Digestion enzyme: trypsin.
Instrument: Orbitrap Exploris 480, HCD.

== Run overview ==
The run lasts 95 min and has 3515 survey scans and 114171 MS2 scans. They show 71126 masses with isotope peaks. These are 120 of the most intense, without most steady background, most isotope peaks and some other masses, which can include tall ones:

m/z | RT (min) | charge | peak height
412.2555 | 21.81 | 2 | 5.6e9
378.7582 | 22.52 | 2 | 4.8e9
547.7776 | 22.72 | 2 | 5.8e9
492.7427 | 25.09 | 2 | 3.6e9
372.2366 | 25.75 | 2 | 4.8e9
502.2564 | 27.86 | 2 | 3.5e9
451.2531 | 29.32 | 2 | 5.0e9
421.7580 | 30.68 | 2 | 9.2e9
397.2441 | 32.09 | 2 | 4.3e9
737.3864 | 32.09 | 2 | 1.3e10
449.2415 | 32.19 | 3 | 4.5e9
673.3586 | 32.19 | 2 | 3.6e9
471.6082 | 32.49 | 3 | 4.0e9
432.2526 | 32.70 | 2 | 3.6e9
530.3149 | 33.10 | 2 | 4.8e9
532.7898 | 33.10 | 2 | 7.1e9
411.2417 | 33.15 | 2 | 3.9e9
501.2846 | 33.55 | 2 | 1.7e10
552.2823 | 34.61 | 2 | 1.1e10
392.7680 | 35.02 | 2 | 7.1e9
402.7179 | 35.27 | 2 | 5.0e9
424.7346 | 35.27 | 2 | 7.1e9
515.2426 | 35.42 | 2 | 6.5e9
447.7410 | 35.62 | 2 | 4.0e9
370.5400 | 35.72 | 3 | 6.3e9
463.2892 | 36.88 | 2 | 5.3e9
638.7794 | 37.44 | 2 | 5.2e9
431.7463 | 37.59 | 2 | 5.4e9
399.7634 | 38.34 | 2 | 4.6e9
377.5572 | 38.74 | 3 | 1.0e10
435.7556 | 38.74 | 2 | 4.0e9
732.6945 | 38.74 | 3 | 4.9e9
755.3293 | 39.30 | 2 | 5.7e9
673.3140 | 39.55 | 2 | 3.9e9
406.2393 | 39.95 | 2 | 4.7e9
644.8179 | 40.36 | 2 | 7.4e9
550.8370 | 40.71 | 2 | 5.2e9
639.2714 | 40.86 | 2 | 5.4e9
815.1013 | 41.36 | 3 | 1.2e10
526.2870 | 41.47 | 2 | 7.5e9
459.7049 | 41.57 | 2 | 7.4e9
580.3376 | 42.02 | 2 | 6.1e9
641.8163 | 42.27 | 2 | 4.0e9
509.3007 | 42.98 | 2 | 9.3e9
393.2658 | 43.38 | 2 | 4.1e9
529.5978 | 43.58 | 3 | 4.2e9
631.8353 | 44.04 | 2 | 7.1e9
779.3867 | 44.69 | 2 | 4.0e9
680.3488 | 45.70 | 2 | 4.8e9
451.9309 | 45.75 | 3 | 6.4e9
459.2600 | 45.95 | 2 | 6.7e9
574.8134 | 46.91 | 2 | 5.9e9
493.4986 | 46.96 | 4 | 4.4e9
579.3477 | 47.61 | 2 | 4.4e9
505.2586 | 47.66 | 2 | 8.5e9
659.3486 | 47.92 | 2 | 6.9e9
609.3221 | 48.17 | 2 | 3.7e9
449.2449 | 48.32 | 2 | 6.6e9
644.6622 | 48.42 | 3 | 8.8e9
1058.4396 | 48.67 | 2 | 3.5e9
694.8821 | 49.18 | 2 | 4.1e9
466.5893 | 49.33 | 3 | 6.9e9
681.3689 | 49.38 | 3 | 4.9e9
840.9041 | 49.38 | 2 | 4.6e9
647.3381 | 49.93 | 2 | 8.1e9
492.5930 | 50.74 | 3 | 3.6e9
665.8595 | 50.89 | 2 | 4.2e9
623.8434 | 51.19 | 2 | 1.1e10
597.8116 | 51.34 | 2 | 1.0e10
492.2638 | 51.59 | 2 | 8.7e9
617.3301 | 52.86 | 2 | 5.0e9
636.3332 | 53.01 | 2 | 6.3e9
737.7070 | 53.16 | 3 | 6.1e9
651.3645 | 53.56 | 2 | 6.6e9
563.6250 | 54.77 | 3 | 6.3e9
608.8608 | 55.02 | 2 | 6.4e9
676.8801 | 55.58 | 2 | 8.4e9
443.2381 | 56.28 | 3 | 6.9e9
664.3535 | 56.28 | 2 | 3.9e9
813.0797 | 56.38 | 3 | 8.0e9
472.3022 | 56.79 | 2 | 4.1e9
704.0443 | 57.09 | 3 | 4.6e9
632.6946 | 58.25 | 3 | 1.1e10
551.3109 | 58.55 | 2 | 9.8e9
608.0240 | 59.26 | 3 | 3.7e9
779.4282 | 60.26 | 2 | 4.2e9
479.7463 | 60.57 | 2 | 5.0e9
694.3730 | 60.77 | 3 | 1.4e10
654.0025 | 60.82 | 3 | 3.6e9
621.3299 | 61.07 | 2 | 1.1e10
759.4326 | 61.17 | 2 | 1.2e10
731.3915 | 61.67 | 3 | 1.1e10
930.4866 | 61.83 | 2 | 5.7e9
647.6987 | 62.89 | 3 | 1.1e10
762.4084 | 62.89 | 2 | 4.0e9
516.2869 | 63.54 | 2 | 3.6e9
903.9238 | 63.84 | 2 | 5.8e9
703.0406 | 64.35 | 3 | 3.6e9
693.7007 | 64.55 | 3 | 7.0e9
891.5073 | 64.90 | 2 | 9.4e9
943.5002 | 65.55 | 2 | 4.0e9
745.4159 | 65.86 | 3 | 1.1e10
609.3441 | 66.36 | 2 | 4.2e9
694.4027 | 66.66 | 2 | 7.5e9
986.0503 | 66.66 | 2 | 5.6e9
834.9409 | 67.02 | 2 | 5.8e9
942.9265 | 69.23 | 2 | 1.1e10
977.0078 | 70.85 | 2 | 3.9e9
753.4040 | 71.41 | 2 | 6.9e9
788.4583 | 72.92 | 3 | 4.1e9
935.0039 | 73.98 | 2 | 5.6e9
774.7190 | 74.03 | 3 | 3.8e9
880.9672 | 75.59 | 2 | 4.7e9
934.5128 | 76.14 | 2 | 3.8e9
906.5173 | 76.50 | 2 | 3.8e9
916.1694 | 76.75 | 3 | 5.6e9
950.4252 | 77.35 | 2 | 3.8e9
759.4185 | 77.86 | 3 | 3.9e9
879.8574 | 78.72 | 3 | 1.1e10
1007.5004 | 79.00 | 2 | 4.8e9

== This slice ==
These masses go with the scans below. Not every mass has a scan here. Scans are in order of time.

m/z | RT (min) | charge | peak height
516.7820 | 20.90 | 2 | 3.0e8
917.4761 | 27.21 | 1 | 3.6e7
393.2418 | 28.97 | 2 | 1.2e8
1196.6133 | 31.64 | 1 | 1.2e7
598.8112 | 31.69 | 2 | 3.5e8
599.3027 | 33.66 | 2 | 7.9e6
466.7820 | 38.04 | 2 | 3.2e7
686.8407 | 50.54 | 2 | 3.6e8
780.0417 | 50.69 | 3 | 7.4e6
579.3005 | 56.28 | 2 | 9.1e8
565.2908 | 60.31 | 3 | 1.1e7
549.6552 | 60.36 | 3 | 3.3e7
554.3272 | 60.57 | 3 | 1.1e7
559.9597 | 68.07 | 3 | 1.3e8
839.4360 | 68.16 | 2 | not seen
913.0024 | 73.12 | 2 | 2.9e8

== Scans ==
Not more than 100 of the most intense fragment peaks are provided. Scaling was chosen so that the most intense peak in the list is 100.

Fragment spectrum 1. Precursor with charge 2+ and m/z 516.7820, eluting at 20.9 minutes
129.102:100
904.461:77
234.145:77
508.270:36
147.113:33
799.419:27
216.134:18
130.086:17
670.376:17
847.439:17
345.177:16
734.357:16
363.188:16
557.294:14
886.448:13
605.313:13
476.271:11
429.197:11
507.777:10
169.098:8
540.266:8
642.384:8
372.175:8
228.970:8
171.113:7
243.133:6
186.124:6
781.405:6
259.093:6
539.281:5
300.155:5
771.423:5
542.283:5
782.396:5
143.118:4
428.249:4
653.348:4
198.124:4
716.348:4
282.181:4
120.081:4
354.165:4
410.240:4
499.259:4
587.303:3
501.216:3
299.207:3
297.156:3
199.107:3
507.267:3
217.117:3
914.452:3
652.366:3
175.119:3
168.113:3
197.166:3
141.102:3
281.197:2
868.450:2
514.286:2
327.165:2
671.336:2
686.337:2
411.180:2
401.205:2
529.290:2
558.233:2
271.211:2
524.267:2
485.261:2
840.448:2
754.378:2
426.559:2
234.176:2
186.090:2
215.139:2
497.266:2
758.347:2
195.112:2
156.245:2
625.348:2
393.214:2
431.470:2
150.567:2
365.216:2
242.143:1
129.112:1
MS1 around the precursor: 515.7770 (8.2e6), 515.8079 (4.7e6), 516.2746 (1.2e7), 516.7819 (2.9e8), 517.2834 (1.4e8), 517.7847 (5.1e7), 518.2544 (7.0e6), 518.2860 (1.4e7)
Identified fragments: y1 (147.113), y2 (234.145), y3 (363.188), y4 (476.271), y5 (605.313), y6 (734.357), y7 (847.439), y8 (904.461), b2 (186.124), b3 (299.207), b4 (428.249), b5 (557.294), b6 (670.376), b7 (799.419), b8 (886.448), y1-H2O (129.102), y1-NH3 (130.086), y2-H2O (216.134), y2-NH3 (217.117), y3-H2O (345.177), y5-H2O (587.303), y6-H2O (716.348), b2-H2O (168.113), b2-NH3 (169.098), b3-H2O (281.197), b3-NH3 (282.181), b4-H2O (410.240), b5-H2O (539.281), b5-NH3 (540.266), b6-H2O (652.366), b6-NH3 (653.348), b7-H2O (781.405), b7-NH3 (782.396), b8-H2O (868.450), a3 (271.211), a6 (642.384), a7 (771.423), prec-H2O(2+) (507.777), prec-NH3(2+) (508.270), int. GL-CO (143.118), int. GL (171.113), int. LE-CO (215.139), int. LE (243.133), int. EE (259.093), int. GLE (300.155), int. LEE-H2O (354.165), int. LEE (372.175), int. GLEE (429.197), int. LEEI (485.261), int. EEIE (501.216)
Proposed peptide: KGLEEIESK
Reliability: 0.99

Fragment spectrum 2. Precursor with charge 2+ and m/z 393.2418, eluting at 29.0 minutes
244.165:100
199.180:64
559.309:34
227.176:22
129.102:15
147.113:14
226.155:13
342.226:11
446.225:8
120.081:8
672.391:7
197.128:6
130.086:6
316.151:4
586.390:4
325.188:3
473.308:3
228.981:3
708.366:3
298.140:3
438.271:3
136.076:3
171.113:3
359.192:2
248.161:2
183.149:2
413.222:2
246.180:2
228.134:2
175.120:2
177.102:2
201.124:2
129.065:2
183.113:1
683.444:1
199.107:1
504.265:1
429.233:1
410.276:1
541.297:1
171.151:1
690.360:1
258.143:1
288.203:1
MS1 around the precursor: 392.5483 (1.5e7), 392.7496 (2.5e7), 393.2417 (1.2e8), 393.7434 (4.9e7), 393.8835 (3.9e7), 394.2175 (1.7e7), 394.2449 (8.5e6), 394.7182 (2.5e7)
Identified fragments: y1 (147.113), y2 (244.165), y3 (359.192), y4 (446.225), y5 (559.309), y6 (672.391), b2 (227.176), y1-H2O (129.102), y1-NH3 (130.086), y2-H2O (226.155), y5-H2O (541.297), a2 (199.180), int. IS-H2O (183.113), int. IS (201.124), int. ISD-H2O (298.140), int. ISD (316.151), int. IISD (429.233)
Proposed peptide: LIISDPK
Reliability: 0.50
Close rivals: IILSDPK (prob. 0.50)
The sequence fits with Ile and with Leu.

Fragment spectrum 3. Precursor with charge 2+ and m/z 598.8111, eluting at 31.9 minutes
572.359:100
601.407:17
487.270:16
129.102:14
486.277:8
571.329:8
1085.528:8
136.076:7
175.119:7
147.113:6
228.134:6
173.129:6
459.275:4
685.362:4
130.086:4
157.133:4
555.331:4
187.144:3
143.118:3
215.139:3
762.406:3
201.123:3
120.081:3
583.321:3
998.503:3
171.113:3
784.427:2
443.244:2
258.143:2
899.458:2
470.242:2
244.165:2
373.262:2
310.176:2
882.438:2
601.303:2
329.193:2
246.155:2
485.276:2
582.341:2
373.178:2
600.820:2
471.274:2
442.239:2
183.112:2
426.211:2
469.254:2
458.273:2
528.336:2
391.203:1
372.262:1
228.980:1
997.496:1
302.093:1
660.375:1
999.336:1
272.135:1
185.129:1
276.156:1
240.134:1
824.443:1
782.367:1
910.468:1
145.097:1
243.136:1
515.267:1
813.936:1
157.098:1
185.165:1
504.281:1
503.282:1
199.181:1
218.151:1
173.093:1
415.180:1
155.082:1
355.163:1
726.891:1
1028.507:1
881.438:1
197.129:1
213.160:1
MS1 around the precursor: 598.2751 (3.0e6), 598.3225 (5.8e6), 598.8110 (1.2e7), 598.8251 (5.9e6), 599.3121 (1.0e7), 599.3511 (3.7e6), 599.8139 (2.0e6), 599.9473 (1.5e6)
Identified fragments: y1 (147.113), y2 (276.156), y4 (503.282), b2 (201.123), y1-H2O (129.102), y1-NH3 (130.086), y2-H2O (258.143), y3-NH3 (373.178), y4-H2O (485.276), b2-H2O (183.112), a2 (173.129), imm Y (136.076)
Proposed peptide: ISSSYGVLNEK
Reliability: 0.90

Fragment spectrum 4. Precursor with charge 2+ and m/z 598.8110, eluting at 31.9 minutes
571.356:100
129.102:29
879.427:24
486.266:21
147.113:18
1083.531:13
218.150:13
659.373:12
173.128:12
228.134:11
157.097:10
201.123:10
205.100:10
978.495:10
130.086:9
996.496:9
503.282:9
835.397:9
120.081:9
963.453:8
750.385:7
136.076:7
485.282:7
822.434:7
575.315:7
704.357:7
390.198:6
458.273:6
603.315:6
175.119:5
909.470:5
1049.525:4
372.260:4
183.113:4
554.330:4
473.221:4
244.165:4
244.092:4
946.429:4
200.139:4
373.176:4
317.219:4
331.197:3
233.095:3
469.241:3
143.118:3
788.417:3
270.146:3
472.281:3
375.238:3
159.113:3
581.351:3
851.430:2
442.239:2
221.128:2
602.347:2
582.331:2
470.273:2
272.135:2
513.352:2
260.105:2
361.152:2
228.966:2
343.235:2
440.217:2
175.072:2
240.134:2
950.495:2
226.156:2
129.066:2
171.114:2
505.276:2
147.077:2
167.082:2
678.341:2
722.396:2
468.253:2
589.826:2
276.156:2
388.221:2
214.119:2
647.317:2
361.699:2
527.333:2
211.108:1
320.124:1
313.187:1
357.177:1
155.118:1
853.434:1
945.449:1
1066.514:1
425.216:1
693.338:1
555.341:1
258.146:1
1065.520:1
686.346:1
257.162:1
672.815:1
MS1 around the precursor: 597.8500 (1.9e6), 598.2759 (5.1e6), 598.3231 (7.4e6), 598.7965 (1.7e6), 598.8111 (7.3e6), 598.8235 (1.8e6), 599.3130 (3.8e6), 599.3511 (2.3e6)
The same precursor as scan 3 and at about the same time. Shared peaks include scan 3's b2, y1, y2 and y4.
Identified fragments: y1 (147.113), y2 (276.156), y3 (390.198), y4 (503.282), y5 (602.347), y6 (659.373), y7 (822.434), y8 (909.470), y9 (996.496), y10 (1083.531), b2 (201.123), y1-H2O (129.102), y1-NH3 (130.086), y2-H2O (258.146), y3-NH3 (373.176), y9-H2O (978.495), y10-H2O (1065.520), y10-NH3 (1066.514), b2-H2O (183.113), b3-H2O (270.146), b4-H2O (357.177), a2 (173.128), imm Y (136.076)
Proposed peptide: ISSSYGVLNEK
Reliability: 0.99

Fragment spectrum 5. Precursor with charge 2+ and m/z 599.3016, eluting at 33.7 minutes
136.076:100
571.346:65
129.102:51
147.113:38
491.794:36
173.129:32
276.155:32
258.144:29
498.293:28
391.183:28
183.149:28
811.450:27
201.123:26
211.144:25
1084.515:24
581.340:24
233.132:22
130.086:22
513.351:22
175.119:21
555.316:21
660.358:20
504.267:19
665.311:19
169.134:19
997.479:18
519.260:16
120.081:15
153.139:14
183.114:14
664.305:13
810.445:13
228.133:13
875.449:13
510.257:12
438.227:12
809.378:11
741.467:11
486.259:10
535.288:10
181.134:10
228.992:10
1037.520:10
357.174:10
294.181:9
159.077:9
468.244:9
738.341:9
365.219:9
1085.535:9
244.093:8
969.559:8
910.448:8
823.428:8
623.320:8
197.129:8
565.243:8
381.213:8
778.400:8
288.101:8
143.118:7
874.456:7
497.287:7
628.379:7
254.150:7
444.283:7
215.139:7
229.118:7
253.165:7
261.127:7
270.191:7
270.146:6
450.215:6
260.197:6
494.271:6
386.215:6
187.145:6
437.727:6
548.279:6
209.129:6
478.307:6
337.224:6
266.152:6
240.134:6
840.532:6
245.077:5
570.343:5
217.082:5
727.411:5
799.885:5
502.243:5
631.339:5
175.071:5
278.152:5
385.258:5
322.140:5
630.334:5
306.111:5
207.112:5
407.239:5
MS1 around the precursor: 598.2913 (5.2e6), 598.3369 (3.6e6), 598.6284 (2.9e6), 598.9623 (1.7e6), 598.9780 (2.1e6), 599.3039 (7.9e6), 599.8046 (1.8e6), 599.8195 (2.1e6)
Compared with scan 3, this peptide measures about 0.98 Da heavier. The peaks in common include that scan's b2, y1 and y2. Moved by the same mass: scan 3's y4 to 504.267.
Identified fragments: y1 (147.113), y2 (276.155), y3 (391.183), y4 (504.267), y6 (660.358), y7 (823.428), y8 (910.448), y9 (997.479), y10 (1084.515), b2 (201.123), y1-H2O (129.102), y1-NH3 (130.086), y2-H2O (258.144), y4-H2O (486.259), b2-H2O (183.114), b3-H2O (270.146), b4-H2O (357.174), a2 (173.129), imm Y (136.076)
Proposed peptide: ISSSYGVLN(deam)EK
Reliability: 0.99

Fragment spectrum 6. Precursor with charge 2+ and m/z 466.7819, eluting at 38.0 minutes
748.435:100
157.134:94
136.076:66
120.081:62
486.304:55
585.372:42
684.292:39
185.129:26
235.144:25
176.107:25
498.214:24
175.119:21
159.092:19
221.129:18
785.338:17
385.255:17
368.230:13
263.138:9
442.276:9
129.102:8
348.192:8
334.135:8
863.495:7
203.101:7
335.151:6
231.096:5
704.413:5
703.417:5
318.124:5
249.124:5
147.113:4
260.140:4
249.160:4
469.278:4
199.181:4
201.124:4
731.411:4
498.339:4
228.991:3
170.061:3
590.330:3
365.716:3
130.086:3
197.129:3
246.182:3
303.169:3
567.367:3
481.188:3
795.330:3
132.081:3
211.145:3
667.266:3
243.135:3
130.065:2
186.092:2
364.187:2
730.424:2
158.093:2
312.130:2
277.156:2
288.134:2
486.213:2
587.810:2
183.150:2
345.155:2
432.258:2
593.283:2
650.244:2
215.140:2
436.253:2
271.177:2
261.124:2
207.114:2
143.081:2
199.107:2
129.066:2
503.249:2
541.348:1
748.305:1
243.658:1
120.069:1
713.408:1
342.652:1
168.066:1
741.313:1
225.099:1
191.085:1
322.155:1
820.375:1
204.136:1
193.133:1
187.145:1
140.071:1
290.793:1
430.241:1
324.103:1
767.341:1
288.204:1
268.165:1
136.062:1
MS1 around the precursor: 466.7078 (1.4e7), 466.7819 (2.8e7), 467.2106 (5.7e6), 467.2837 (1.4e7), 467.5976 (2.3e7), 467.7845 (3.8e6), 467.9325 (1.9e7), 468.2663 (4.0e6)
Identified fragments: y1 (175.119), y2 (288.204), y3 (385.255), y4 (486.304), y4(2+) (243.658), y5 (585.372), y6 (748.435), b2 (185.129), b3 (348.192), y1-NH3 (158.093), y2-NH3 (271.177), y3-NH3 (368.230), y4-NH3 (469.278), y4-NH3(2+) (235.144), y5-H2O (567.367), y6-H2O (730.424), y6-NH3 (731.411), y6-H2O(2+) (365.716), a2 (157.134), int. PL-CO (183.150), int. TP (199.107), int. VT (201.124), int. PL (211.145), int. IY-CO (249.160), int. YV (263.138), int. IY (277.156), int. YVT (364.187), imm Y (136.076)
Proposed peptide: AIYVTPLR
Reliability: 0.99

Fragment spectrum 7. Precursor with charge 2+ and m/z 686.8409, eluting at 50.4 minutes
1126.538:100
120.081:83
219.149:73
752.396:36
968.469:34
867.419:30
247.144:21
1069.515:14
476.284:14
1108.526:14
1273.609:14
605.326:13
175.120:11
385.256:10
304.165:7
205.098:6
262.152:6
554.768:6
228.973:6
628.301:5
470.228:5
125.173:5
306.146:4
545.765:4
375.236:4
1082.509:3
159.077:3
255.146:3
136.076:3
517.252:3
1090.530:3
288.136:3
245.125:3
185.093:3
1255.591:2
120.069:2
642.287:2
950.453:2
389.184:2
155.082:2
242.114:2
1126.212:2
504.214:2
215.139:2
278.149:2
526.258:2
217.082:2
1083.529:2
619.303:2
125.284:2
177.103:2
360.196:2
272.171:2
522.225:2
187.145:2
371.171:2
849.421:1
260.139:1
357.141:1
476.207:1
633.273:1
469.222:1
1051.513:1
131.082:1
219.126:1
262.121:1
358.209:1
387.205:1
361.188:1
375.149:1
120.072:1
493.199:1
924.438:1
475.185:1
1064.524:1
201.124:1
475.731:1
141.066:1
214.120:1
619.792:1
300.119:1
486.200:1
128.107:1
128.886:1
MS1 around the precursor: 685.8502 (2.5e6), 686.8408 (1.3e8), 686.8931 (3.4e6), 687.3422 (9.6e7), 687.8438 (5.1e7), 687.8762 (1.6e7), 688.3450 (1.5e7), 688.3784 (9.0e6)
Identified fragments: y1 (175.120), y2 (262.152), y3 (375.236), y4 (476.284), y5 (605.326), y6 (752.396), y7 (867.419), y8 (968.469), y9 (1069.515), y10 (1126.538), y11 (1273.609), b2 (247.144), b3 (304.165), y2-NH3 (245.125), y3-NH3 (358.209), y7-H2O (849.421), y8-H2O (950.453), y8-H2O(2+) (475.731), y9-H2O (1051.513), y9-H2O(2+) (526.258), y10-H2O (1108.526), y10-H2O(2+) (554.768), y11-H2O (1255.591), y11-H2O(2+) (628.301), b4-H2O (387.205), a2 (219.149), int. GT-CO (131.082), int. GT-H2O (141.066), int. GT (159.077), int. FG-CO (177.103), int. TI-CO (187.145), int. IS (201.124), int. FG (205.098), int. TI (215.139), int. TD (217.082), int. FGT-H2O (288.136), int. FGT (306.146), int. GTTD (375.149), imm F (120.081)
Proposed peptide: VFGTTDFETISR
Reliability: 0.99

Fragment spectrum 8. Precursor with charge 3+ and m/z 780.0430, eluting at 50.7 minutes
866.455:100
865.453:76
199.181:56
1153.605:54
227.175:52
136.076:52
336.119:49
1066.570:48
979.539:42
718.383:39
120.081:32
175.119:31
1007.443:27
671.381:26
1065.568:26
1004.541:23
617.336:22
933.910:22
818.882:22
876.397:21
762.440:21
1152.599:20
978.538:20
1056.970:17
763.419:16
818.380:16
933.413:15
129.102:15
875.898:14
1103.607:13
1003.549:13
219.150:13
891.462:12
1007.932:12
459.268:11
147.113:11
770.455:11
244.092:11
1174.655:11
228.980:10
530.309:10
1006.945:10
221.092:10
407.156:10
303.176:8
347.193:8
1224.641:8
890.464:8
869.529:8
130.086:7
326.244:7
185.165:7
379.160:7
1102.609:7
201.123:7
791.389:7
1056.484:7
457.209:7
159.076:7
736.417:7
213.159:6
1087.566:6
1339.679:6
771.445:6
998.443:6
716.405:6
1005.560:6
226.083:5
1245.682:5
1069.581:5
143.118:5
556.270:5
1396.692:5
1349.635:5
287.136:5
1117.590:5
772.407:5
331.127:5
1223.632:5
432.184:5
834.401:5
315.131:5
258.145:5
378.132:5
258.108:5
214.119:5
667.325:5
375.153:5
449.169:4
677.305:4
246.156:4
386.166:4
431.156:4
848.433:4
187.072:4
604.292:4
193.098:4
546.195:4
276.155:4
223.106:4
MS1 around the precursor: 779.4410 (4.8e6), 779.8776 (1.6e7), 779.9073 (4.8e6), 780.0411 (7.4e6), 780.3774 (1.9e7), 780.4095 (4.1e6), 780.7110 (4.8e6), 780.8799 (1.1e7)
Identified fragments: y1 (147.113), y2 (276.155), y3 (347.193), y5 (604.292), y7 (834.401), y18(2+) (1056.484), b2 (227.175), b14(2+) (818.380), y1-H2O (129.102), y1-NH3 (130.086), y2-H2O (258.145), a2 (199.181), imm F (120.081), b14(2+) iso1 (818.882)
Proposed peptide: LIIFDDGTEENEKMVQEAEK
Reliability: 0.80

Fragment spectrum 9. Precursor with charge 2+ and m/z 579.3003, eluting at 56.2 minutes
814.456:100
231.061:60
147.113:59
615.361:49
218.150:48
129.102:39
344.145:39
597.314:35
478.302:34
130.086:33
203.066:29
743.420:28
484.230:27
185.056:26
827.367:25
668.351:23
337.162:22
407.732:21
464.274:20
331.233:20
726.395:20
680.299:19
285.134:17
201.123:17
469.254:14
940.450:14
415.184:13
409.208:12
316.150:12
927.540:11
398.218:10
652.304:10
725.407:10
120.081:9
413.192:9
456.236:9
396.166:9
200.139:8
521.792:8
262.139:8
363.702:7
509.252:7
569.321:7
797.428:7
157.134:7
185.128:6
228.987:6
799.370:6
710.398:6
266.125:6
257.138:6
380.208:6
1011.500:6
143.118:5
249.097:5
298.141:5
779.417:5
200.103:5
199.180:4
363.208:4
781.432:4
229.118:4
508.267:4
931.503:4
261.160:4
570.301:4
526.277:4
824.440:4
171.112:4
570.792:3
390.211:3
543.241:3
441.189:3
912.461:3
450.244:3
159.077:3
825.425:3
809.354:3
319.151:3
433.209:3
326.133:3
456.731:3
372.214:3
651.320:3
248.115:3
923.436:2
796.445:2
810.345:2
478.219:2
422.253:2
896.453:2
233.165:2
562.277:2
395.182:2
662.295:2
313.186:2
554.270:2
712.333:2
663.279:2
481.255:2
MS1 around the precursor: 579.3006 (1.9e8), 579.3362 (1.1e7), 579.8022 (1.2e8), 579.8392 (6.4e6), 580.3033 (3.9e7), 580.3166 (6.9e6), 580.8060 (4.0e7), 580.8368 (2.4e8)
Identified fragments: y1 (147.113), y2 (218.150), y3 (331.233), y4 (478.302), y5 (615.361), y6 (743.420), y6(2+) (372.214), y7 (814.456), y7(2+) (407.732), y8 (927.540), y8(2+) (464.274), y9(2+) (521.792), b2 (231.061), b3 (344.145), b4 (415.184), b5 (543.241), b6 (680.299), b7 (827.367), b8 (940.450), y1-H2O (129.102), y1-NH3 (130.086), y2-H2O (200.139), y2-NH3 (201.123), y6-NH3 (726.395), y6-NH3(2+) (363.702), y7-NH3 (797.428), b3-H2O (326.133), b6-H2O (662.295), b6-NH3 (663.279), b7-H2O (809.354), b7-NH3 (810.345), a2 (203.066), a3 (316.150), a6 (652.304), a7 (799.370), a8 (912.461), prec-H2O(2+) (570.301), prec-NH3(2+) (570.792), int. IA-CO (157.134), int. IA (185.128), int. AQ (200.103), int. DI (229.118), int. FL-CO (233.165), int. HF-CO (257.138), int. FL (261.160), int. QH (266.125), int. HF (285.134), int. IAQ (313.186), int. AQH (337.162), int. HFL (398.218), int. QHF (413.192), int. IAQH (450.244), int. HFLA (469.254), int. AQHF (484.230), int. QHFL (526.277), imm F (120.081)
Proposed peptide: DDIAQHFLAK
Reliability: 0.99

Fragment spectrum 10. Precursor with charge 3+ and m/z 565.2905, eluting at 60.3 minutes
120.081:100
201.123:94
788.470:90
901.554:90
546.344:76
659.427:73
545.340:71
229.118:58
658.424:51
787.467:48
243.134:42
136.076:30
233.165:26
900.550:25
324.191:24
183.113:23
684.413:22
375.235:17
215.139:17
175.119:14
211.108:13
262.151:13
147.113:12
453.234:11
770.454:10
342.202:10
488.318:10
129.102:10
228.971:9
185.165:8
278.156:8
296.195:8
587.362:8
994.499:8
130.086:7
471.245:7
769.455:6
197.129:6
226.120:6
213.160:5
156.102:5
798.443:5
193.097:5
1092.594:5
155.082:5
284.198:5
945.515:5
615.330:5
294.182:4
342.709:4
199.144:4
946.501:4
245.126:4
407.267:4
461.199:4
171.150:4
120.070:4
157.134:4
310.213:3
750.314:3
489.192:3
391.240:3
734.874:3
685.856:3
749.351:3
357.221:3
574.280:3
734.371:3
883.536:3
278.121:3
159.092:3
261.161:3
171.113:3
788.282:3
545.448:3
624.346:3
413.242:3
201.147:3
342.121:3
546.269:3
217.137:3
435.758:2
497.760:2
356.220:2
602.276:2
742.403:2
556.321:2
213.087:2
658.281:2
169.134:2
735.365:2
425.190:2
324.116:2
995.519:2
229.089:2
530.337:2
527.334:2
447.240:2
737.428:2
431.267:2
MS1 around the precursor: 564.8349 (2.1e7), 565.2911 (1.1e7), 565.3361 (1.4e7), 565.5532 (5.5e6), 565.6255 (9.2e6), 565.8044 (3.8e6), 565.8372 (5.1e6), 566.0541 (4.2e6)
Identified fragments: y1 (147.113), y2 (278.156), y3 (391.240), y5 (587.362), y5(2+) (294.182), y6 (684.413), y6(2+) (342.709), y7 (798.443), y8 (945.515), y9 (1092.594), y10(2+) (615.330), b2 (261.161), b5 (602.276), b6 (749.351), y1-H2O (129.102), y1-NH3 (130.086), a2 (233.165), a5 (574.280), imm F (120.081)
Proposed peptide: FLGM(ox)HFFNPPVLMK
Reliability: 0.99

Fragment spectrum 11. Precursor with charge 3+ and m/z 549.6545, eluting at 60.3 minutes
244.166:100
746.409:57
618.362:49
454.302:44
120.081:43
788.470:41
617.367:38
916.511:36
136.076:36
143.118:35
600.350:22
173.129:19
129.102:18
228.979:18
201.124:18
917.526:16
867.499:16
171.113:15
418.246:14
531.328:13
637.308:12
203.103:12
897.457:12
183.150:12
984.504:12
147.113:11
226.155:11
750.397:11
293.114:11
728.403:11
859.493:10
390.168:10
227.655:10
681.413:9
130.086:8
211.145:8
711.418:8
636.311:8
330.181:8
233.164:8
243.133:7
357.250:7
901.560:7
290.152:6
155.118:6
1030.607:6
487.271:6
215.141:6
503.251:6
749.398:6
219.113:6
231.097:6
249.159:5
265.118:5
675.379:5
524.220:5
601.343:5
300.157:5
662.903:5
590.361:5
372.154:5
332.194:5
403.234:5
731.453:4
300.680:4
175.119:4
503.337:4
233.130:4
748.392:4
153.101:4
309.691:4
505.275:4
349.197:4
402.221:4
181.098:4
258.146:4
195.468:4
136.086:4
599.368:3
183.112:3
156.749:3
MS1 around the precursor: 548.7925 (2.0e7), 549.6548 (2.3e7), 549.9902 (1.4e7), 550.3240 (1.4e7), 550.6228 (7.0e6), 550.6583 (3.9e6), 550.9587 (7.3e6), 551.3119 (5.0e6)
Identified fragments: y1 (147.113), y2 (244.166), y3 (357.250), y4 (454.302), y4(2+) (227.655), y5 (617.367), y6 (746.409), y7 (859.493), y8 (916.511), b4 (418.246), b5 (531.328), b6 (618.362), b7 (731.453), b8 (788.470), b9 (901.560), y1-H2O (129.102), y1-NH3 (130.086), y2-H2O (226.155), y6-H2O (728.403), b2-NH3 (183.112), b3-NH3 (330.181), b6-H2O (600.350), b6-H2O(2+) (300.680), a5 (503.337), int. LG-CO (143.118), int. LG (171.113), int. IS-CO (173.129), int. PL-CO (183.150), int. IS (201.124), int. PL (211.145), int. IE-CO (215.141), int. AF (219.113), int. IE (243.133), int. SLG (258.146), int. EY-CO (265.118), int. AFA (290.152), int. EY (293.114), int. GIE (300.157), int. EYP-H2O (372.154), int. EYP (390.168), int. AFAI (403.234), int. IEYP (503.251), imm F (120.081), imm Y (136.076)
Proposed peptide: KAFAISLGIEYPLPK
Reliability: 0.99

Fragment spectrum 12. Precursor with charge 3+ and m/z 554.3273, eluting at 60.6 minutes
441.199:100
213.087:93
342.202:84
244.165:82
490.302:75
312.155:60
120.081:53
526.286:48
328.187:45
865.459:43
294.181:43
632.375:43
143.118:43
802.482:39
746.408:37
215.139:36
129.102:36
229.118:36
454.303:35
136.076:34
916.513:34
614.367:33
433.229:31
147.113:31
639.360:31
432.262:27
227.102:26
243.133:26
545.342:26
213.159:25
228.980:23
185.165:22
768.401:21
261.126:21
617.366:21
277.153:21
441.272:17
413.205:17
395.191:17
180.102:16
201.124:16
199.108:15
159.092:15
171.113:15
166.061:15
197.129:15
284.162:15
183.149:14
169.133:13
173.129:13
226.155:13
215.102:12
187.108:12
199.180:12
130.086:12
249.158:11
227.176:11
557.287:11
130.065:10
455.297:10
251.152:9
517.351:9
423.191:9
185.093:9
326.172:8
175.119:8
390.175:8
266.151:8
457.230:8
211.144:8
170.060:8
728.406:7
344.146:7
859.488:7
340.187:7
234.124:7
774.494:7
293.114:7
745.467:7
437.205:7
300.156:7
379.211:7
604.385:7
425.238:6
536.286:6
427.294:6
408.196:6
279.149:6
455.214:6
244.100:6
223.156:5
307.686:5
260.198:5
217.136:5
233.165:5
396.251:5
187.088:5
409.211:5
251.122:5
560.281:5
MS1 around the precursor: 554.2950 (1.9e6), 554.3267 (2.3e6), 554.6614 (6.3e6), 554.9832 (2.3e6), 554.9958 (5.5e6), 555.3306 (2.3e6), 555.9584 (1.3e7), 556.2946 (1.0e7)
Compared with scan 11, the neutral mass is about 14.02 Da heavier. Recurring here: that scan's y1, y2, y4, y5, y6, y7 and y8. Shifted by that mass: that scan's b4 to 432.262, b5 to 545.342, b6 to 632.375, b7 to 745.467, b8 to 802.482.
Identified fragments: y1 (147.113), y2 (244.165), y4 (454.303), y5 (617.366), y6 (746.408), y7 (859.488), y8 (916.513), b4 (432.262), b5 (545.342), b6 (632.375), b7 (745.467), b8 (802.482), y1-H2O (129.102), y1-NH3 (130.086), y2-H2O (226.155), b2-NH3 (197.129), b6-H2O (614.367), b6-H2O(2+) (307.686), a5 (517.351), a6 (604.385), int. GIE (300.156), imm F (120.081), imm Y (136.076)
Proposed peptide: K(me)AFAISLGIEYPLPK
Reliability: 0.90

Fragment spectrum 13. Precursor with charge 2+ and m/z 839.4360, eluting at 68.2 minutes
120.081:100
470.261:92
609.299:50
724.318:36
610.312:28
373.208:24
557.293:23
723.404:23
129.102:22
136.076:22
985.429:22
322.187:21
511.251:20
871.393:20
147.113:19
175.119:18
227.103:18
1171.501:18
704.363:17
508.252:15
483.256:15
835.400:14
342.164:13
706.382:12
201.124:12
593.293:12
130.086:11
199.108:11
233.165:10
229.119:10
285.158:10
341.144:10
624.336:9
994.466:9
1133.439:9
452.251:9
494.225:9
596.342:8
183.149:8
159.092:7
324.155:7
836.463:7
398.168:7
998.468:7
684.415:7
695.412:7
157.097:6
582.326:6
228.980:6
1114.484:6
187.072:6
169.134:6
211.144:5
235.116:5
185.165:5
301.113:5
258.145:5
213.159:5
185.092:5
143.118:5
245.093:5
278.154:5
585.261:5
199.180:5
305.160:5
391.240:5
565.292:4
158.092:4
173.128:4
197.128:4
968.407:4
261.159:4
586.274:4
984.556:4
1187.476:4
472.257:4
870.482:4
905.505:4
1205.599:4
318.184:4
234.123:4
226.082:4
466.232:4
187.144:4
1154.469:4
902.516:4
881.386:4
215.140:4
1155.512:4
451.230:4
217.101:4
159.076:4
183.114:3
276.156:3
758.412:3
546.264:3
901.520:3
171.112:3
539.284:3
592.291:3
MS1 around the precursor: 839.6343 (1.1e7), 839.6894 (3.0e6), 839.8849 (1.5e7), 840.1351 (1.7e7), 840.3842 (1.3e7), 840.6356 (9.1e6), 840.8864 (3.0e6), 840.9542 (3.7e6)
Relative to scan 10, this peptide measures about 15.99 Da lighter. Recurring here: that scan's b2, y1, y2, y3 and y6. Moved by the same mass: that scan's b5 to 586.274.
Identified fragments: y1 (147.113), y2 (278.154), y3 (391.240), y6 (684.415), b2 (261.159), b3 (318.184), b5 (586.274), b8 (994.466), b9(2+) (546.264), y1-H2O (129.102), y1-NH3 (130.086), a2 (233.165), imm F (120.081)
Proposed peptide: FLGMHFFNPPVLMK
Reliability: 0.99

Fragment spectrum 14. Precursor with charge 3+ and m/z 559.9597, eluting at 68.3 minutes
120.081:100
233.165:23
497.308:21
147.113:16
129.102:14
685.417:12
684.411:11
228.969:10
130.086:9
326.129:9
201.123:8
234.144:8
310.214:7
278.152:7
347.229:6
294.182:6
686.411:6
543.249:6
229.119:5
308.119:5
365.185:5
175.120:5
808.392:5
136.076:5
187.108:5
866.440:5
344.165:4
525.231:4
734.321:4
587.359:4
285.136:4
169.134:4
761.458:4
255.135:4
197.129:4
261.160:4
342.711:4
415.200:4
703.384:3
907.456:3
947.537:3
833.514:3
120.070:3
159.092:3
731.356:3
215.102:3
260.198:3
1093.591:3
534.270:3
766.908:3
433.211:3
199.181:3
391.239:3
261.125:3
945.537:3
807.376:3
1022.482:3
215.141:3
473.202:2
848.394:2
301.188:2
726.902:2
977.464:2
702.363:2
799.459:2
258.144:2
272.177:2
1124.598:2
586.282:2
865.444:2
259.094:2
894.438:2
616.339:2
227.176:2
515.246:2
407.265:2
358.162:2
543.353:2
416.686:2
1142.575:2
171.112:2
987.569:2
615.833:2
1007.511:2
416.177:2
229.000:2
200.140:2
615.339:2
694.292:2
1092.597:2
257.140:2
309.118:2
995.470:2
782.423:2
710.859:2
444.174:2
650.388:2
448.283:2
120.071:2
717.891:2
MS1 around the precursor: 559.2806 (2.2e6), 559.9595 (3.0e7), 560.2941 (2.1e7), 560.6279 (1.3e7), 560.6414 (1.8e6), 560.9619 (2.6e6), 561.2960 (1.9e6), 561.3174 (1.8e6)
The same neutral mass as scan 13, in a different charge state and at about the same time. Recurring here: scan 13's b2, b5, y1, y2, y3 and y6.
Identified fragments: y1 (147.113), y2 (278.152), y3 (391.239), y5 (587.359), y5(2+) (294.182), y6 (684.411), y6(2+) (342.711), y8 (945.537), y9 (1092.597), y10(2+) (615.339), b2 (261.160), b5 (586.282), y1-H2O (129.102), y1-NH3 (130.086), y2-NH3 (261.125), a2 (233.165), int. PVL (310.214), int. GMH (326.129), int. PPVL (407.265), int. MHF (416.177), imm F (120.081)
Proposed peptide: FLGMHFFNPPVLMK
Reliability: 0.99

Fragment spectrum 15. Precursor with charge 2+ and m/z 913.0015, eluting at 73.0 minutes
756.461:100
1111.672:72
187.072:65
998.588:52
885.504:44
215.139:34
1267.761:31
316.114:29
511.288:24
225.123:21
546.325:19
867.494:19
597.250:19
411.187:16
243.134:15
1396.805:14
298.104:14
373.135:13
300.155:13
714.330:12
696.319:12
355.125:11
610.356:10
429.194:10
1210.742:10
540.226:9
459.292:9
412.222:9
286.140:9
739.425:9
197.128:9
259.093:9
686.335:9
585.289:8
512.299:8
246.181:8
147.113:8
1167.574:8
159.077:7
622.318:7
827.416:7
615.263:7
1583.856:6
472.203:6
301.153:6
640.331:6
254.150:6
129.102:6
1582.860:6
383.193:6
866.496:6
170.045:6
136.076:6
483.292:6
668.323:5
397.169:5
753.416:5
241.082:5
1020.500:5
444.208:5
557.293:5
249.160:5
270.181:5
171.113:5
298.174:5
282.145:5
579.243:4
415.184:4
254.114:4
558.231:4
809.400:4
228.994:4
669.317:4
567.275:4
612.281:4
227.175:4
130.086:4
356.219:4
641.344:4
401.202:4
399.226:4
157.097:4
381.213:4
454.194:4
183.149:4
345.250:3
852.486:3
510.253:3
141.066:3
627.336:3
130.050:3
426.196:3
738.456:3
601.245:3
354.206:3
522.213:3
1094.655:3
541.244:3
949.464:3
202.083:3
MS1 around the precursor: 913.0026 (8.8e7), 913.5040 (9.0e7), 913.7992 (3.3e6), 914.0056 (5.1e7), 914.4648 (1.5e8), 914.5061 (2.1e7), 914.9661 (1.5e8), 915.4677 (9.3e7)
Identified fragments: -
Proposed peptide: unassigned

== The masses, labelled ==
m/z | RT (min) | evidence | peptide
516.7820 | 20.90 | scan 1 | KGLEEIESK
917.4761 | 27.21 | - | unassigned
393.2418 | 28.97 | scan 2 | LIISDPK (I or L uncertain)
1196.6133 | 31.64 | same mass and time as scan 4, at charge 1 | ISSSYGVLNEK
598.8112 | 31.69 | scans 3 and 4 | ISSSYGVLNEK
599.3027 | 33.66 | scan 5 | ISSSYGVLN(deam)EK
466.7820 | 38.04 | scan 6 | AIYVTPLR
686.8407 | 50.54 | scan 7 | VFGTTDFETISR
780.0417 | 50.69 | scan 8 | LIIFDDGTEENEKMVQEAEK (uncertain)
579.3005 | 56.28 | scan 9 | DDIAQHFLAK
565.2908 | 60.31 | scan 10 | FLGM(ox)HFFNPPVLMK
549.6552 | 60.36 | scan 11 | KAFAISLGIEYPLPK
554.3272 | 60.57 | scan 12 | K(me)AFAISLGIEYPLPK
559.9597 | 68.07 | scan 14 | FLGMHFFNPPVLMK
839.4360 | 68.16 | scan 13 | FLGMHFFNPPVLMK
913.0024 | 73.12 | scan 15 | unassigned